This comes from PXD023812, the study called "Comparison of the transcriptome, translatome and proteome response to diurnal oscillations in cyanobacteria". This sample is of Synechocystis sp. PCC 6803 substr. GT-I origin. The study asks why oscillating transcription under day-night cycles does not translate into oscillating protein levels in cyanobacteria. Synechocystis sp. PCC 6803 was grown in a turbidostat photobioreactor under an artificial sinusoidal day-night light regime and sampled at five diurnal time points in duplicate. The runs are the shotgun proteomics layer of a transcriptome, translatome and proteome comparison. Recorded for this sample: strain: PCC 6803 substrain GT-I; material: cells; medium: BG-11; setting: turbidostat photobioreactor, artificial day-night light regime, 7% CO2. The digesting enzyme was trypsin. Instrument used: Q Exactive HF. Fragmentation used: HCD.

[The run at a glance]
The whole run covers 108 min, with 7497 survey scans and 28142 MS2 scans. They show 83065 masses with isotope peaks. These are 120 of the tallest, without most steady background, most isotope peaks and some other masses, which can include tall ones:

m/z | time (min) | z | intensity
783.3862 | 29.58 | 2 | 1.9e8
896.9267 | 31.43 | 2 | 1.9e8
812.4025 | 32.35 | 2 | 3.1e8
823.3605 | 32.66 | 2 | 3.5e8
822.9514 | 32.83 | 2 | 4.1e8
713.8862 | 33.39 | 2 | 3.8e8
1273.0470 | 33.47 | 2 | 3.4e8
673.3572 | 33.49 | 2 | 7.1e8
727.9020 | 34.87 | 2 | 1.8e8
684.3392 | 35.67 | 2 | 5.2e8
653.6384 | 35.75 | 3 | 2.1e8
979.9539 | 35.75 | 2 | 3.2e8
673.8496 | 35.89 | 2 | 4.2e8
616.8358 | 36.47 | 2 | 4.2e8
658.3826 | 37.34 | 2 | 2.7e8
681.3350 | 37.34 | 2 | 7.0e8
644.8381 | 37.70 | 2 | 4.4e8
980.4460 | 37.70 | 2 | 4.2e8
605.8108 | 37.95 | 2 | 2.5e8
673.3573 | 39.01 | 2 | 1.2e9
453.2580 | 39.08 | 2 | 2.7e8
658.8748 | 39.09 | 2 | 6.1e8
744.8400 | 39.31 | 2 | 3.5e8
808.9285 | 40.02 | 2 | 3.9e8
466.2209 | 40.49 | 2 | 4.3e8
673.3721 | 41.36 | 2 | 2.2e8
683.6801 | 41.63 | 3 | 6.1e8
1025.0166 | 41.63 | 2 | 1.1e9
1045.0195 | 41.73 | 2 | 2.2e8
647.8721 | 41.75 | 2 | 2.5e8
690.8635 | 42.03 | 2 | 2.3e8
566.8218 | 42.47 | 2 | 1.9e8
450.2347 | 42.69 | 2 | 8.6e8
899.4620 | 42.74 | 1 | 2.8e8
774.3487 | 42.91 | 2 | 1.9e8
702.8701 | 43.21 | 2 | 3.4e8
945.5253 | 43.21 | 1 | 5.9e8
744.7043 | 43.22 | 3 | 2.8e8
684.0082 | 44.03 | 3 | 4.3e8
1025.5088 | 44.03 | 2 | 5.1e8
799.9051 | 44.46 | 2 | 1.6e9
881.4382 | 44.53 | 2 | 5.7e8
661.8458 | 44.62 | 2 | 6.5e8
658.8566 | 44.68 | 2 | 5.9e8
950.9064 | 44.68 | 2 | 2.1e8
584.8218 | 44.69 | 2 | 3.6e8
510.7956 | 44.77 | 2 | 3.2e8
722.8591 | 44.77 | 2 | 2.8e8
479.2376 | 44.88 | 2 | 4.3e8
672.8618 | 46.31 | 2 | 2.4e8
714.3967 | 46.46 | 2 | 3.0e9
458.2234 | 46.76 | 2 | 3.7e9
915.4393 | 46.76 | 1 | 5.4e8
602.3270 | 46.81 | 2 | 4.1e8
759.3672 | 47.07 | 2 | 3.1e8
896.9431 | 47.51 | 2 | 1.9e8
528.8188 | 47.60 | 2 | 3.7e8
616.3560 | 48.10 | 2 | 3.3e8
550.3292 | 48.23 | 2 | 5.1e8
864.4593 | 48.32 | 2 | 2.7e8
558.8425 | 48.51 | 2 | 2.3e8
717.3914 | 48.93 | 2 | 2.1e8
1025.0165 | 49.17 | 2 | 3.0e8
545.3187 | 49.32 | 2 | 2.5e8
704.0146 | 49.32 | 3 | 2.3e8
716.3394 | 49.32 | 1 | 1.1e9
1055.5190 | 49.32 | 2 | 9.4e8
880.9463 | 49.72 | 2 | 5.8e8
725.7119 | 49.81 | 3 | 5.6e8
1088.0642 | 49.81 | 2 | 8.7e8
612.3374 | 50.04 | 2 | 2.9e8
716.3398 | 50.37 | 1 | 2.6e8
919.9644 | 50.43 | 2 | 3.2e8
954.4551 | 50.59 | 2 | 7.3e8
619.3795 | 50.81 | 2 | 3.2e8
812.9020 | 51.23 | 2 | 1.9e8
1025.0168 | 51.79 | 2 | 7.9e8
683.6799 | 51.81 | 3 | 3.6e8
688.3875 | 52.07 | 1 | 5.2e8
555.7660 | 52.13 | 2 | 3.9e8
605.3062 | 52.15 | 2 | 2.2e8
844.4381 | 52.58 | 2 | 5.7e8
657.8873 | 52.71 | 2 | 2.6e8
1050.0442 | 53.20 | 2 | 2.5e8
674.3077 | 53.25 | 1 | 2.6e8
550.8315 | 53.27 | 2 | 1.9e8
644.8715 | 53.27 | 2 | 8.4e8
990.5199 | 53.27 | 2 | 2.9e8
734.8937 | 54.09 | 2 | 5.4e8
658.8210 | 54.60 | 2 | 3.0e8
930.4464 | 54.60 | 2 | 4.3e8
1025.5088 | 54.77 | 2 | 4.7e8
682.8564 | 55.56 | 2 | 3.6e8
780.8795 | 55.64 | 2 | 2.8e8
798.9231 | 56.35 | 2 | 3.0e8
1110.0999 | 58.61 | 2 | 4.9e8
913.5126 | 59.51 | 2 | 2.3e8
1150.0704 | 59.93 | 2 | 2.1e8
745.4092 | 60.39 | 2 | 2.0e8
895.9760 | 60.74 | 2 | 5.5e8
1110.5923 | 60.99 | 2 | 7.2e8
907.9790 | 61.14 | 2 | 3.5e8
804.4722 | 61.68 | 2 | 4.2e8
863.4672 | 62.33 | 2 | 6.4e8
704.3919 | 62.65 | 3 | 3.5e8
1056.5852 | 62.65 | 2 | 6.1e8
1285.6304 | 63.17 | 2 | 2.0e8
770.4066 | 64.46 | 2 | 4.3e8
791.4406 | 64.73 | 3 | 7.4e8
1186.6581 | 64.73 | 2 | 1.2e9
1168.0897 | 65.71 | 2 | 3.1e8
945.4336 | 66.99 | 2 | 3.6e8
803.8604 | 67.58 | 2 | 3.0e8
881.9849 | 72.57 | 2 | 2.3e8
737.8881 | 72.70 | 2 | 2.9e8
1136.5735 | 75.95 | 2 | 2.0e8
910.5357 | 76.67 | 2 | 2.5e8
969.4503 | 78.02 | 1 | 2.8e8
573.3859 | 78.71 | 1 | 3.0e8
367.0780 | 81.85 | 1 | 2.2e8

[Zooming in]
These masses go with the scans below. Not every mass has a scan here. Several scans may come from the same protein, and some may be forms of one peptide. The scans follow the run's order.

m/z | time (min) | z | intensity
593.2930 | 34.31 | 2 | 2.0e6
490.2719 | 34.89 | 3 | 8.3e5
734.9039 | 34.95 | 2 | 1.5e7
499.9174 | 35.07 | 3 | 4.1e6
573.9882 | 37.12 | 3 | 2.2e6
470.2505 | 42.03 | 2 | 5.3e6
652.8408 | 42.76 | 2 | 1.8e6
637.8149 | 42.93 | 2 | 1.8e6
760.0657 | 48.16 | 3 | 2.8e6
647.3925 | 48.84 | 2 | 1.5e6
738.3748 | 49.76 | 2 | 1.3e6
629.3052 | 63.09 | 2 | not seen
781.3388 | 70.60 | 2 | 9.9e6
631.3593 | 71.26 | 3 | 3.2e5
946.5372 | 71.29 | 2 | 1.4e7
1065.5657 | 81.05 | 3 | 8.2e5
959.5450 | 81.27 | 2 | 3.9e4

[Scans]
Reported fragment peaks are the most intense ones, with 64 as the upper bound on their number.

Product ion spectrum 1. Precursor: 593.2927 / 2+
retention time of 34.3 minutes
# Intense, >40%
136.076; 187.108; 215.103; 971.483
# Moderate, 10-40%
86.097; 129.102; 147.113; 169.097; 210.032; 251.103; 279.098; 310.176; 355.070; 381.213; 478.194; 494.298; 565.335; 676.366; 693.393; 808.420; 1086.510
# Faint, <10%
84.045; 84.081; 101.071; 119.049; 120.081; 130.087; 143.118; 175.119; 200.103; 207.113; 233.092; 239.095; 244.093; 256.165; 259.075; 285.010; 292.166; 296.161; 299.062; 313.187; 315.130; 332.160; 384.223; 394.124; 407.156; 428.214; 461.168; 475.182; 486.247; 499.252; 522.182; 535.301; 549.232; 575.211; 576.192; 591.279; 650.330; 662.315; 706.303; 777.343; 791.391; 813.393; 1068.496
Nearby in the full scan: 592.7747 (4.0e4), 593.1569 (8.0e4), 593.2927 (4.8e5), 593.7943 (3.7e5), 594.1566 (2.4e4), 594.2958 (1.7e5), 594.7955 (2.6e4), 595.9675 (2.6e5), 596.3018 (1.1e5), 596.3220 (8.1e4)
Peptide candidates: {"VDYDQAIAYK": "99%"}
Fragment ions: immonium Q-NH3 at 84.045, immonium K-NH3 at 84.081, immonium L/I at 86.097, immonium Q at 101.071, y1-H2O at 129.102, y1-NH3 at 130.087, immonium Y at 136.076, y1 at 147.113, a2 at 187.108, QA internal at 200.103, b2 at 215.103, DQ internal at 244.093, DY-CO internal at 251.103, AIA internal at 256.165, DY internal at 279.098, y2-H2O at 292.166, y2 at 310.176, QAI internal at 313.187, DQA internal at 315.130, y3 at 381.213, QAIA internal at 384.223, DYD internal at 394.124, YDQ internal at 407.156, DQAI internal at 428.214, b4-H2O at 475.182, YDQA internal at 478.194, y8++ at 486.247, y4 at 494.298, DYDQ internal at 522.182, y5 at 565.335, y6-NH3 at 676.366, y6 at 693.393, y7-NH3 at 791.391, y7 at 808.420, y8 at 971.483, y9-H2O at 1068.496, y9 at 1086.510

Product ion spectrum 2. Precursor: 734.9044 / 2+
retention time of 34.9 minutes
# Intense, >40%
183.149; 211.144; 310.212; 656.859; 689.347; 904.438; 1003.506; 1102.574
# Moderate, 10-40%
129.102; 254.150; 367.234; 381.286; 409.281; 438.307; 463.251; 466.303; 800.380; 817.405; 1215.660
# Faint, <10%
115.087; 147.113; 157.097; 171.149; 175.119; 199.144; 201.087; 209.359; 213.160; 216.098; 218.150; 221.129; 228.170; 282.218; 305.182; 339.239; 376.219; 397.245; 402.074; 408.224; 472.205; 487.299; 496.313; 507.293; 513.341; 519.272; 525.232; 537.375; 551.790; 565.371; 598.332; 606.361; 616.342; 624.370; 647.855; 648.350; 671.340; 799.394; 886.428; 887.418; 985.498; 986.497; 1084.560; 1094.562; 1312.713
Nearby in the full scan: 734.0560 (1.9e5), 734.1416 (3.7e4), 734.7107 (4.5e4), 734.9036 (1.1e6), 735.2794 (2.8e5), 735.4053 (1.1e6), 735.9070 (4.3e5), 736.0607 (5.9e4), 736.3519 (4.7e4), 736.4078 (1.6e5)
Peptide candidates: {"GVPIVVSQPESASAK": "99%"}
Fragment ions: a2 at 129.102, y1 at 147.113, b2 at 157.097, VV-CO internal at 171.149, PI-CO internal at 183.149, VV internal at 199.144, PI internal at 211.144, IV internal at 213.160, SQ internal at 216.098, y2 at 218.150, b3 at 254.150, y3 at 305.182, VPI internal at 310.212, a4 at 339.239, b4 at 367.234, y4 at 376.219, VPIV internal at 409.281, a5 at 438.307, y5 at 463.251, b5 at 466.303, PESAS internal at 472.205, PIVVS internal at 496.313, a6 at 537.375, y11++ at 551.790, b6 at 565.371, PIVVSQ internal at 624.370, y13-H2O++ at 647.855, y13-NH3++ at 648.350, y13++ at 656.859, y7-H2O at 671.340, y7 at 689.347, y8-H2O at 799.394, y8-NH3 at 800.380, y8 at 817.405, y9-H2O at 886.428, y9-NH3 at 887.418, y9 at 904.438, y10-H2O at 985.498, y10-H2O 13C at 986.497, y10 at 1003.506, y11-H2O at 1084.560, y11 at 1102.574, y12 at 1215.660, y13 at 1312.713

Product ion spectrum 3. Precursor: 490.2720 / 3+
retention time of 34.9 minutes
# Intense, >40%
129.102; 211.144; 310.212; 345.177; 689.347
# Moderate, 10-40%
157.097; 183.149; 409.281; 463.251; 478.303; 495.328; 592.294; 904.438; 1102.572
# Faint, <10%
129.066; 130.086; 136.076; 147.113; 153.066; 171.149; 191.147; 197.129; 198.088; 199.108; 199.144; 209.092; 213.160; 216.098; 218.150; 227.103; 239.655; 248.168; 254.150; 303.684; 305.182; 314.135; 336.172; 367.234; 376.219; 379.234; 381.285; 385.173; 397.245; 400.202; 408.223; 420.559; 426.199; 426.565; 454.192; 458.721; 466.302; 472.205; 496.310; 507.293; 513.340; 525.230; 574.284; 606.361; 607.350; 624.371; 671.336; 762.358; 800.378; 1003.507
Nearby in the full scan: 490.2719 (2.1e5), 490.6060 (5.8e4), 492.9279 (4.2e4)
Same neutral mass as scan 2, at another charge and at about the same time. Recurring here: that scan's y2, y3, y4, y5, y7, y9, y10 and y11.
Peptide candidates: {"GVPIVVSQPESASAK": "99%"}
Fragment ions: a2 at 129.102, y1-NH3 at 130.086, y1 at 147.113, b2 at 157.097, VV-CO internal at 171.149, PI-CO internal at 183.149, VP internal at 197.129, SQ-H2O internal at 198.088, PE-CO internal at 199.108, VV internal at 199.144, PE-H2O internal at 209.092, PI internal at 211.144, IV internal at 213.160, SQ internal at 216.098, y2 at 218.150, PE internal at 227.103, b3 at 254.150, y3 at 305.182, VPI internal at 310.212, PES internal at 314.135, y7-H2O++ at 336.172, y7++ at 345.177, b4 at 367.234, y4 at 376.219, PESA internal at 385.173, y8-H2O++ at 400.202, VPIV internal at 409.281, y5 at 463.251, b5 at 466.302, PESAS internal at 472.205, PIVVS internal at 496.310, y6-H2O at 574.284, y6 at 592.294, PIVVSQ internal at 624.371, y7-H2O at 671.336, y7 at 689.347, y8-NH3 at 800.378, y9 at 904.438, y10 at 1003.507, y11 at 1102.572

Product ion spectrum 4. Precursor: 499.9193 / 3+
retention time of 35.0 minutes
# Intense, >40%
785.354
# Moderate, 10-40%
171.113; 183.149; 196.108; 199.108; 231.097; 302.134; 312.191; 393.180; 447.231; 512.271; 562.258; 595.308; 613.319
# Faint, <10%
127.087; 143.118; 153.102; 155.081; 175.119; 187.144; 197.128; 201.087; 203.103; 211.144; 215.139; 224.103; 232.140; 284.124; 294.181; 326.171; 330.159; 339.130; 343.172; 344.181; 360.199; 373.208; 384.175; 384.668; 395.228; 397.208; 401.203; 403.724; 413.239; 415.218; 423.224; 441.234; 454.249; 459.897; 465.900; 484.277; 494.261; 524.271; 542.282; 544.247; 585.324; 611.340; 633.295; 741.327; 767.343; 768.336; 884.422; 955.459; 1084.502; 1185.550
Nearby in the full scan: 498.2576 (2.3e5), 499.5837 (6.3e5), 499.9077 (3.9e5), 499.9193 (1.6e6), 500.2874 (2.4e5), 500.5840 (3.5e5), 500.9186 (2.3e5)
Peptide candidates: no peptide assigned

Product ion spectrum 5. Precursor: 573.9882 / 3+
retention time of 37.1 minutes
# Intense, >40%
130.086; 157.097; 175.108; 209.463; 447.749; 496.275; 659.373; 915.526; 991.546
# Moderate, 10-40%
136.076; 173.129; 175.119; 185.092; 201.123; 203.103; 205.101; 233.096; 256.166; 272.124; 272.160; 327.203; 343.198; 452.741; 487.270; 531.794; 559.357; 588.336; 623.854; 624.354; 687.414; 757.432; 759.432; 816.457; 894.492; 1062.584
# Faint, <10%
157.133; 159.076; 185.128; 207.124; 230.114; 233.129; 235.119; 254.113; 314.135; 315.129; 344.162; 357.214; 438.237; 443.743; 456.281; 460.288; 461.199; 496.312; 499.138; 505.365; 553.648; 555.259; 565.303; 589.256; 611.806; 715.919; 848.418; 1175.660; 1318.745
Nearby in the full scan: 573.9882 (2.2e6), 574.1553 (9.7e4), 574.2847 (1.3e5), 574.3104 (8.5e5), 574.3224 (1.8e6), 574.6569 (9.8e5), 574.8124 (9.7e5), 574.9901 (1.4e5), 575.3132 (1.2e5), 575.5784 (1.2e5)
Peptide candidates: {"TTSLAAIAPHGGQLINR": "99%"}
Fragment ions: LA-CO internal at 157.133, SL-CO internal at 173.129, a2 at 175.108, y1 at 175.119, b2-H2O at 185.092, LA internal at 185.128, SL internal at 201.123, b2 at 203.103, PH-CO internal at 207.124, PH internal at 235.119, LAA internal at 256.166, b3-H2O at 272.124, SLA internal at 272.160, AAIA internal at 327.203, SLAA internal at 343.198, y8++ at 447.749, y9++ at 496.275, y10++ at 531.794, y11++ at 588.336, y12++ at 623.854, y12++ 13C at 624.354, y13++ at 659.373, y14++ at 715.919, y7 at 757.432, y15++ at 759.432, y8 at 894.492, y9 at 991.546, y10 at 1062.584, y11 at 1175.660

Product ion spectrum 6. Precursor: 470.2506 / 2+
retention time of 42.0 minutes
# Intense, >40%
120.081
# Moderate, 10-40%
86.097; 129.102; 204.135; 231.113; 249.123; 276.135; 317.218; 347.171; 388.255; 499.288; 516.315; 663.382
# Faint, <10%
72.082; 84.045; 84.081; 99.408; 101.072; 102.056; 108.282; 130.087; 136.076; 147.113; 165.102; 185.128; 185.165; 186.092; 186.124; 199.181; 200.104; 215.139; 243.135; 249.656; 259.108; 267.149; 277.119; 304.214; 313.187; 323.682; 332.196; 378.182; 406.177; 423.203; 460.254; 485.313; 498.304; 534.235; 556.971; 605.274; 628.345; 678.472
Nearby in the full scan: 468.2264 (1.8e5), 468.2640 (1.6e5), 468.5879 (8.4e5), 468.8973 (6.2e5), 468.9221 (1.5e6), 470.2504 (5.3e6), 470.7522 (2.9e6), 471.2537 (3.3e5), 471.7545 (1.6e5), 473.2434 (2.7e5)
Peptide candidates: {"EFFQALGK": "99%"}
Fragment ions: immonium E-H2O at 84.045, immonium K-NH3 at 84.081, immonium L/I at 86.097, immonium Q at 101.072, a1 at 102.056, immonium F at 120.081, y1-H2O at 129.102, y1-NH3 at 130.087, y1 at 147.113, AL internal at 185.128, y2-H2O at 186.124, QA internal at 200.104, y2 at 204.135, a2 at 249.123, b2-H2O at 259.108, FQ internal at 276.135, b2 at 277.119, QAL internal at 313.187, y3 at 317.218, y6-NH3++ at 323.682, y6++ at 332.196, FQA internal at 347.171, y4 at 388.255, b3-H2O at 406.177, FFQ internal at 423.203, FQAL internal at 460.254, y5-NH3 at 499.288, y5 at 516.315, b4-H2O at 534.235, b5-H2O at 605.274, y6 at 663.382

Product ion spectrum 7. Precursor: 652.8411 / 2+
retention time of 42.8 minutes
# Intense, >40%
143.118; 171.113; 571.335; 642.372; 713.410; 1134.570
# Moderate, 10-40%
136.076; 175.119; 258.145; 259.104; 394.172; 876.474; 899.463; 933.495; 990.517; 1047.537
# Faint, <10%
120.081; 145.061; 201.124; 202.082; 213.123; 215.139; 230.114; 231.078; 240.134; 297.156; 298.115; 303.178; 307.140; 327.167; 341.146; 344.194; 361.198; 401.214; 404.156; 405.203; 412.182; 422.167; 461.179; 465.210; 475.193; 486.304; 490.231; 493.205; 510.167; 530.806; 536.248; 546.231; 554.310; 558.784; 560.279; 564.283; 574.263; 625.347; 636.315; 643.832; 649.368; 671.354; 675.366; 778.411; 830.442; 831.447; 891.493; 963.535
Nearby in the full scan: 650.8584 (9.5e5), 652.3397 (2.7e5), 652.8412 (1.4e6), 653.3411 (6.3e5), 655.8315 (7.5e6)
Peptide candidates: {"GISGGGYAAPIWR": "99%"}
Fragment ions: immonium Y at 136.076, a2 at 143.118, SG internal at 145.061, b2 at 171.113, y1 at 175.119, IS internal at 201.124, SGG internal at 202.082, b3-H2O at 240.134, b3 at 258.145, SGGG internal at 259.104, b4-H2O at 297.156, y2 at 361.198, y4-NH3 at 554.310, y11-H2O++ at 558.784, y4 at 571.335, b7-H2O at 574.263, y5-NH3 at 625.347, y5 at 642.372, precursor-H2O++ at 643.832, y6 at 713.410, y7 at 876.474, y8 at 933.495, y9 at 990.517, y10 at 1047.537, y11 at 1134.570

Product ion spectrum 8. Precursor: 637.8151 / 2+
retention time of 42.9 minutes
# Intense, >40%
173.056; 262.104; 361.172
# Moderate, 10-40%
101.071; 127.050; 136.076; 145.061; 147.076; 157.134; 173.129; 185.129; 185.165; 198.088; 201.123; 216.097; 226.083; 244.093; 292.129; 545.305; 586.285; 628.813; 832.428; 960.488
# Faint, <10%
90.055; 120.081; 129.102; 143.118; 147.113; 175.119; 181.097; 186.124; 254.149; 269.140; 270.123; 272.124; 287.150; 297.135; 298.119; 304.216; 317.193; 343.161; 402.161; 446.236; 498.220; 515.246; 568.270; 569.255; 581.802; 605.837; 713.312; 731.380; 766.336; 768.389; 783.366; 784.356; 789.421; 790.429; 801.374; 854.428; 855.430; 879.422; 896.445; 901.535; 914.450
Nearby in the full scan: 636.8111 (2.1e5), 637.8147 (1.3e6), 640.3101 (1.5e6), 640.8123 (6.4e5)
Peptide candidates: {"QWQTWVEAAR": "90%"}
Fragment ions: a1 at 101.071, y1 at 175.119, a2 at 287.150, b2-H2O at 297.135, b2-NH3 at 298.119, y3 at 317.193, y4 at 446.236, y5 at 545.305, precursor-H2O++ at 628.813, y6 at 731.380, y7 at 832.428, y8 at 960.488

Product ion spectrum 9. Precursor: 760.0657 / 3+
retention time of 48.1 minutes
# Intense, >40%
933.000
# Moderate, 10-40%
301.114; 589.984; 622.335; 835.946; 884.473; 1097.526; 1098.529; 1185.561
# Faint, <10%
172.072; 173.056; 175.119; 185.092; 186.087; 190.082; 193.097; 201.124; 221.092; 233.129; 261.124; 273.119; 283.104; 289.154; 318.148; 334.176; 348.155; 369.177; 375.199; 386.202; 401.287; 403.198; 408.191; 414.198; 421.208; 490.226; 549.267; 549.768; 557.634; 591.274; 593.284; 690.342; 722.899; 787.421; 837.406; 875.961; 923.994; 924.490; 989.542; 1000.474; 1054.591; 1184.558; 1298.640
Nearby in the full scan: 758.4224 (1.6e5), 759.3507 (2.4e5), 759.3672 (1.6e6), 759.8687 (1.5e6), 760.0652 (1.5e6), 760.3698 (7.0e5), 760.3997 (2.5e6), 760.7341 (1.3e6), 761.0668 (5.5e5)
Peptide candidates: {"DGQLPPPEFSRPEVAQELIR": "99%"}
Fragment ions: b2 at 173.056, y1 at 175.119, GQ internal at 186.087, a3 at 273.119, b3-H2O at 283.104, b3 at 301.114, a4 at 386.202, y3 at 401.287, b4 at 414.198, b6-NH3 at 591.274, y12++ at 722.899, y13++ at 787.421, y14++ at 835.946, y15-NH3++ at 875.961, y15++ at 884.473, y16-H2O++ at 923.994, y16-NH3++ at 924.490, y16++ at 933.000, y17++ at 989.542, y9 at 1054.591
Likely co-fragmented peptide: GYISPYFVTDAER [z=2] - b2 at 221.092, b3 at 334.176, y3 at 375.199, b4 at 421.208, y4 at 490.226, y6 at 690.342, y7 at 837.406, y8 at 1000.474, y9 at 1097.526, y10 at 1184.558

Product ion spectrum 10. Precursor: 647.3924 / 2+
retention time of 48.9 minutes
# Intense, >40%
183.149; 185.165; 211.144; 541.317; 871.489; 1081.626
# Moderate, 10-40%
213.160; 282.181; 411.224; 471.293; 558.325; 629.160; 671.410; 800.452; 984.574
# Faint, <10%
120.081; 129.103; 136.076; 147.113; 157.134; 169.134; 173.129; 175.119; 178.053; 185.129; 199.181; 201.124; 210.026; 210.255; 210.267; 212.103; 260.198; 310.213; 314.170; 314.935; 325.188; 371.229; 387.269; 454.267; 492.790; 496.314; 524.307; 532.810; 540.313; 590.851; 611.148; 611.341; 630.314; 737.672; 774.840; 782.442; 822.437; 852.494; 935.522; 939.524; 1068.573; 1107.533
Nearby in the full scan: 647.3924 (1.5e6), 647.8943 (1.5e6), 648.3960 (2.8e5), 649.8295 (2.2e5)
Peptide candidates: {"IVPLAEISPNLK": "99%"}
Fragment ions: y1-H2O at 129.103, y1 at 147.113, LA-CO internal at 157.134, IS-CO internal at 173.129, PL-CO internal at 183.149, LA internal at 185.129, a2 at 185.165, IS internal at 201.124, PL internal at 211.144, PN internal at 212.103, b2 at 213.160, y2 at 260.198, PLA internal at 282.181, b3 at 310.213, LAE internal at 314.170, PNL internal at 325.188, PLAE internal at 411.224, y4-NH3 at 454.267, y4 at 471.293, y9++ at 492.790, PLAEI internal at 524.307, y5-H2O at 540.313, y10++ at 541.317, y5 at 558.325, y11++ at 590.851, PLAEIS internal at 611.341, y6 at 671.410, y7-H2O at 782.442, y7 at 800.452, y8 at 871.489, y9 at 984.574, y10 at 1081.626

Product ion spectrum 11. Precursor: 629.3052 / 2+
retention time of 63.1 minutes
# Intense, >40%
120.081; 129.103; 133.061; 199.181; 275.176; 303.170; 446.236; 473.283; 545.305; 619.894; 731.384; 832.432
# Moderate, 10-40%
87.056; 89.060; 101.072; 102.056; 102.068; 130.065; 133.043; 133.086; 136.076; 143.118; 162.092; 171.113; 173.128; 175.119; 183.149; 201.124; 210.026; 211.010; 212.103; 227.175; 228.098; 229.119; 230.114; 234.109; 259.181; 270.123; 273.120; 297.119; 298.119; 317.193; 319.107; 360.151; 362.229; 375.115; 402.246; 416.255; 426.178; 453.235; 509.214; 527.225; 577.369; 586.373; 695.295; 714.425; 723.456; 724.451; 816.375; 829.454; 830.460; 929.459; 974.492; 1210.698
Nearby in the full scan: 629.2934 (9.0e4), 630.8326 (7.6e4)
Relative to scan 8, the neutral mass is about 17.02 Da lighter. Shared peaks include that scan's y1, y3, y4, y5, y6 and y7.
Peptide candidates: {"[-17.0265]-QWQTWVEAAR": "99%"}
Fragment ions: immonium Q at 101.072, immonium E at 102.056, y1 at 175.119, a2 at 270.123, b2 at 298.119, y3 at 317.193, b3 at 426.178, y4 at 446.236, b4-H2O at 509.214, b4 at 527.225, y5 at 545.305, b5-H2O at 695.295, y6 at 731.384, y7 at 832.432

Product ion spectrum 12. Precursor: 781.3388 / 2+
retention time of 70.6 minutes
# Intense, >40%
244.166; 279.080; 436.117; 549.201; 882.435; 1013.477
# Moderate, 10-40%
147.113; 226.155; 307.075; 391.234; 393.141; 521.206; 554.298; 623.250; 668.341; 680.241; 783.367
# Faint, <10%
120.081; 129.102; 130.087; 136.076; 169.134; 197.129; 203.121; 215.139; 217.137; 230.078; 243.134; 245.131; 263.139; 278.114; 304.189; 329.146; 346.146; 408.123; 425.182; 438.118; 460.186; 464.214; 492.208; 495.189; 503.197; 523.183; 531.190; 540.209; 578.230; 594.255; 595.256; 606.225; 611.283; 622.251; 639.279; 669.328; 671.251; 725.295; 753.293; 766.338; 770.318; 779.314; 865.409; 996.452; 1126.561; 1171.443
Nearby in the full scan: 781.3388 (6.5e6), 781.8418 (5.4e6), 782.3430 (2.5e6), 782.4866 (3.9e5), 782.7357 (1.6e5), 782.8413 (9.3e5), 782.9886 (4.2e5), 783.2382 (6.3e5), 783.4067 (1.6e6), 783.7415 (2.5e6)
Peptide candidates: {"C[+39.9949]YEIMVDNYFPK": "75%"}
Fragment ions: immonium F at 120.081, y1-H2O at 129.102, y1-NH3 at 130.087, immonium Y at 136.076, y1 at 147.113, EI-CO internal at 215.139, IM-CO internal at 217.137, y2-H2O at 226.155, DN internal at 230.078, EI internal at 243.134, y2 at 244.166, IM internal at 245.131, NY internal at 278.114, a2 at 279.080, b2 at 307.075, VDN internal at 329.146, MVD internal at 346.146, y3 at 391.234, DNY internal at 393.141, a3 at 408.123, NYF internal at 425.182, b3 at 436.117, MVDN internal at 460.186, VDNY internal at 492.208, a4 at 521.206, b4-H2O at 531.190, DNYF internal at 540.209, b4 at 549.201, y4 at 554.298, y5 at 668.341, b5 at 680.241, y6-NH3 at 766.338, b6 at 779.314, y6 at 783.367, y7-NH3 at 865.409, y7 at 882.435, y8-NH3 at 996.452, y8 at 1013.477, y9 at 1126.561, b9 at 1171.443

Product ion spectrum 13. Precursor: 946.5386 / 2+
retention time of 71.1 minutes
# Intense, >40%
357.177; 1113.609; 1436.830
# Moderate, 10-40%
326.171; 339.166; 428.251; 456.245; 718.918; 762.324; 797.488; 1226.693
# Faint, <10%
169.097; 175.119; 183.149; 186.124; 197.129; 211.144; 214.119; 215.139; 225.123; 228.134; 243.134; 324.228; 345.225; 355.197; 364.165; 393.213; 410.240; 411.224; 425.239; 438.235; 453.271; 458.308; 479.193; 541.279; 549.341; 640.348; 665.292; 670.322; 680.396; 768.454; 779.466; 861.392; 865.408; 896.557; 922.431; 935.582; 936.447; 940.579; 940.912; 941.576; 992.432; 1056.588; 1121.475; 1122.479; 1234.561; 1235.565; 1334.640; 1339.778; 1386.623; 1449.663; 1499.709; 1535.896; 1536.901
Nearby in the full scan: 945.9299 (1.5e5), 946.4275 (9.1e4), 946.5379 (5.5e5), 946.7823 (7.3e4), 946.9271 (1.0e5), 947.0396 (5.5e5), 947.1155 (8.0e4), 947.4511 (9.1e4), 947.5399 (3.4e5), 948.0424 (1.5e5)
Peptide candidates: {"ELNVPLLGC[+57.0215]VPLEIGLR": "99%"}
Fragment ions: y1 at 175.119, PL-CO internal at 183.149, NV-CO internal at 186.124, VP internal at 197.129, PL internal at 211.144, NV internal at 214.119, a2 at 215.139, b2-H2O at 225.123, LN internal at 228.134, b2 at 243.134, PLL internal at 324.228, b3-H2O at 339.166, y3 at 345.225, b3 at 357.177, a4 at 428.251, b4-H2O at 438.235, PLEI internal at 453.271, b4 at 456.245, y4 at 458.308, PLLGC[+57.0215] internal at 541.279, PLLGC[+57.0215]V internal at 640.348, y13++ at 718.918, y14++ at 768.454, b7 at 779.466, y7 at 797.488, y8 at 896.557, y9 at 1056.588, y10 at 1113.609, y11 at 1226.693, y12 at 1339.778, y13 at 1436.830, y14 at 1535.896, y14 13C at 1536.901

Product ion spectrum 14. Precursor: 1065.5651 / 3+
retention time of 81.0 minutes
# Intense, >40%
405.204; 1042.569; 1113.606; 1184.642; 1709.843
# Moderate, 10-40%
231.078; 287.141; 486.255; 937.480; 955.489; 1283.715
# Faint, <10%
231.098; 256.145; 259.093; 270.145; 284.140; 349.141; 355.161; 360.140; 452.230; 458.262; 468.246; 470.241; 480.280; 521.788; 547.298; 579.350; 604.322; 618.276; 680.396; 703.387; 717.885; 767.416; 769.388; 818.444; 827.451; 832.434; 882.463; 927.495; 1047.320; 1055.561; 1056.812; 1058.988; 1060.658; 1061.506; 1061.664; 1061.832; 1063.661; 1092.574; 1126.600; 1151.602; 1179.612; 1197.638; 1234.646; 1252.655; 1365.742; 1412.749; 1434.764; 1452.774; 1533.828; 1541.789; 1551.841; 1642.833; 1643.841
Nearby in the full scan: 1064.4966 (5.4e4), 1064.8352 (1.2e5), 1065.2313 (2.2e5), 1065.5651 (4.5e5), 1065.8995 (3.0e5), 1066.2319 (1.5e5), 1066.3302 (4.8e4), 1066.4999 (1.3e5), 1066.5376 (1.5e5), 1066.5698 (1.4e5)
Peptide candidates: {"LSN[+0.9840]GLPWSVPVTLSVTEEVAAPLEVGSWVR as its M+1 isotope": "90%"}
Fragment ions: TE internal at 231.098, PW-CO internal at 256.145, EE internal at 259.093, PW internal at 284.140, b4-H2O at 355.161, TEE internal at 360.140, a5 at 458.262, b5-H2O at 468.246, PWSV internal at 470.241, b5 at 486.255, y9++ at 521.788, y4 at 547.298, y5 at 604.322, y6 at 703.387, b7 at 769.388, y7 at 832.434, a9 at 927.495, b9-H2O at 937.480, b9 at 955.489, y9 at 1042.569, y10 at 1113.606, b11 at 1151.602, y11 at 1184.642, b12-H2O at 1234.646, b12 at 1252.655, y12 at 1283.715, b13 at 1365.742, y13 at 1412.749, b14-H2O at 1434.764, b14 at 1452.774, b15-H2O at 1533.828, y14 at 1541.789, b15 at 1551.841, y15 at 1642.833, y15 13C at 1643.841

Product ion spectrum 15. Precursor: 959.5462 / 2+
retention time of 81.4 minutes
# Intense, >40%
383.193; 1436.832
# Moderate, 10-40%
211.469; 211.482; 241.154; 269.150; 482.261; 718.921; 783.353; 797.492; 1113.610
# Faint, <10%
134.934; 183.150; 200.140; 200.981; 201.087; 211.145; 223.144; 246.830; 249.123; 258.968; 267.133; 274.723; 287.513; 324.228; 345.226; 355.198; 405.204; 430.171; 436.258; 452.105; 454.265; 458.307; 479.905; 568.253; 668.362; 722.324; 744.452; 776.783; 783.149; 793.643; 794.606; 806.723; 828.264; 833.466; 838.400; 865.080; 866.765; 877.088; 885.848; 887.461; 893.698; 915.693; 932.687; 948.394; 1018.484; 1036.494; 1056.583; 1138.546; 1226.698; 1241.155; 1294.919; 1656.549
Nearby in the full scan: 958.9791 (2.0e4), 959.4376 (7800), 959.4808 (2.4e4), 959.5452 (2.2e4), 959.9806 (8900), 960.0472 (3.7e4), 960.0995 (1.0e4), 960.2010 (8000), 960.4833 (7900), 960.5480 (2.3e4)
Compared with scan 13, the neutral mass is about 26.02 Da heavier. The peaks in common include scan 13's y3, y4, y7, y9, y10, y11, y13 and y13++. Moved by the same mass: that scan's b2 to 269.150, b3 to 383.193, b4 to 482.261.
Peptide candidates: {"[+26.0157]-ELNVPLLGC[+57.0215]VPLEIGLR": "90%"}
Fragment ions: PL-CO internal at 183.150, PL internal at 211.145, a2 at 241.154, b2 at 269.150, PLL internal at 324.228, y3 at 345.226, a3 at 355.198, b3 at 383.193, a4 at 454.265, y4 at 458.307, b4 at 482.261, y13++ at 718.921, y7 at 797.492, y9 at 1056.583, y10 at 1113.610, y11 at 1226.698, y13 at 1436.832

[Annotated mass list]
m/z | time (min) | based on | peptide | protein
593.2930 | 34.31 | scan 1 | VDYDQAIAYK | malQ
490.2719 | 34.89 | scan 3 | GVPIVVSQPESASAK | mrp
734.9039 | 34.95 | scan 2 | GVPIVVSQPESASAK | mrp
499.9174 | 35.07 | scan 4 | no label | -
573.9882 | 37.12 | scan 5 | TTSLAAIAPHGGQLINR | sat
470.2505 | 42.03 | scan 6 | EFFQALGK | malQ
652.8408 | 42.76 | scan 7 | GISGGGYAAPIWR | mrcA
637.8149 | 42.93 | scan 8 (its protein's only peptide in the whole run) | QWQTWVEAAR | glsA (rests on one peptide)
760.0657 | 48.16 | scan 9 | DGQLPPPEFSRPEVAQELIR | sat
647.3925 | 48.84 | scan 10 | IVPLAEISPNLK | mrcA
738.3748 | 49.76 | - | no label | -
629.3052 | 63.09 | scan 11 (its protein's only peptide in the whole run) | [-17.0265]-QWQTWVEAAR | glsA (rests on one peptide)
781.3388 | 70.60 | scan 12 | C[+39.9949]YEIMVDNYFPK (uncertain) | sat, if the peptide is right
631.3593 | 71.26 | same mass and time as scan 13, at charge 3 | ELNVPLLGC[+57.0215]VPLEIGLR | mrp
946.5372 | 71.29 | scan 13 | ELNVPLLGC[+57.0215]VPLEIGLR | mrp
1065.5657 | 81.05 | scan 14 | LSN[+0.9840]GLPWSVPVTLSVTEEVAAPLEVGSWVR as its M+1 isotope | sat
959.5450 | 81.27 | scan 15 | [+26.0157]-ELNVPLLGC[+57.0215]VPLEIGLR | mrp

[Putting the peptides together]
- Scans 1 and 6: 2 peptides of 4-alpha-glucanotransferase (malQ, P72785). These scans cover residues 99-108 and 328-335 of its 505 residues.
- Scans 2, 3, 13 and 15: 2 peptides of Iron-sulfur cluster carrier protein (mrp, P53383). These scans cover residues 298-314 and 320-334 of its 353 residues.
- Scans 5, 9 and 14: 3 peptides of Sulfate adenylyltransferase (sat, P74241). These scans cover residues 2-18, 77-106 and 365-384 of its 390 residues. Scan 12 may belong here too.
- Scans 7 and 10: 2 peptides of Penicillin-binding protein 1B (mrcA, P74216). These scans cover residues 95-106 and 606-618 of its 650 residues.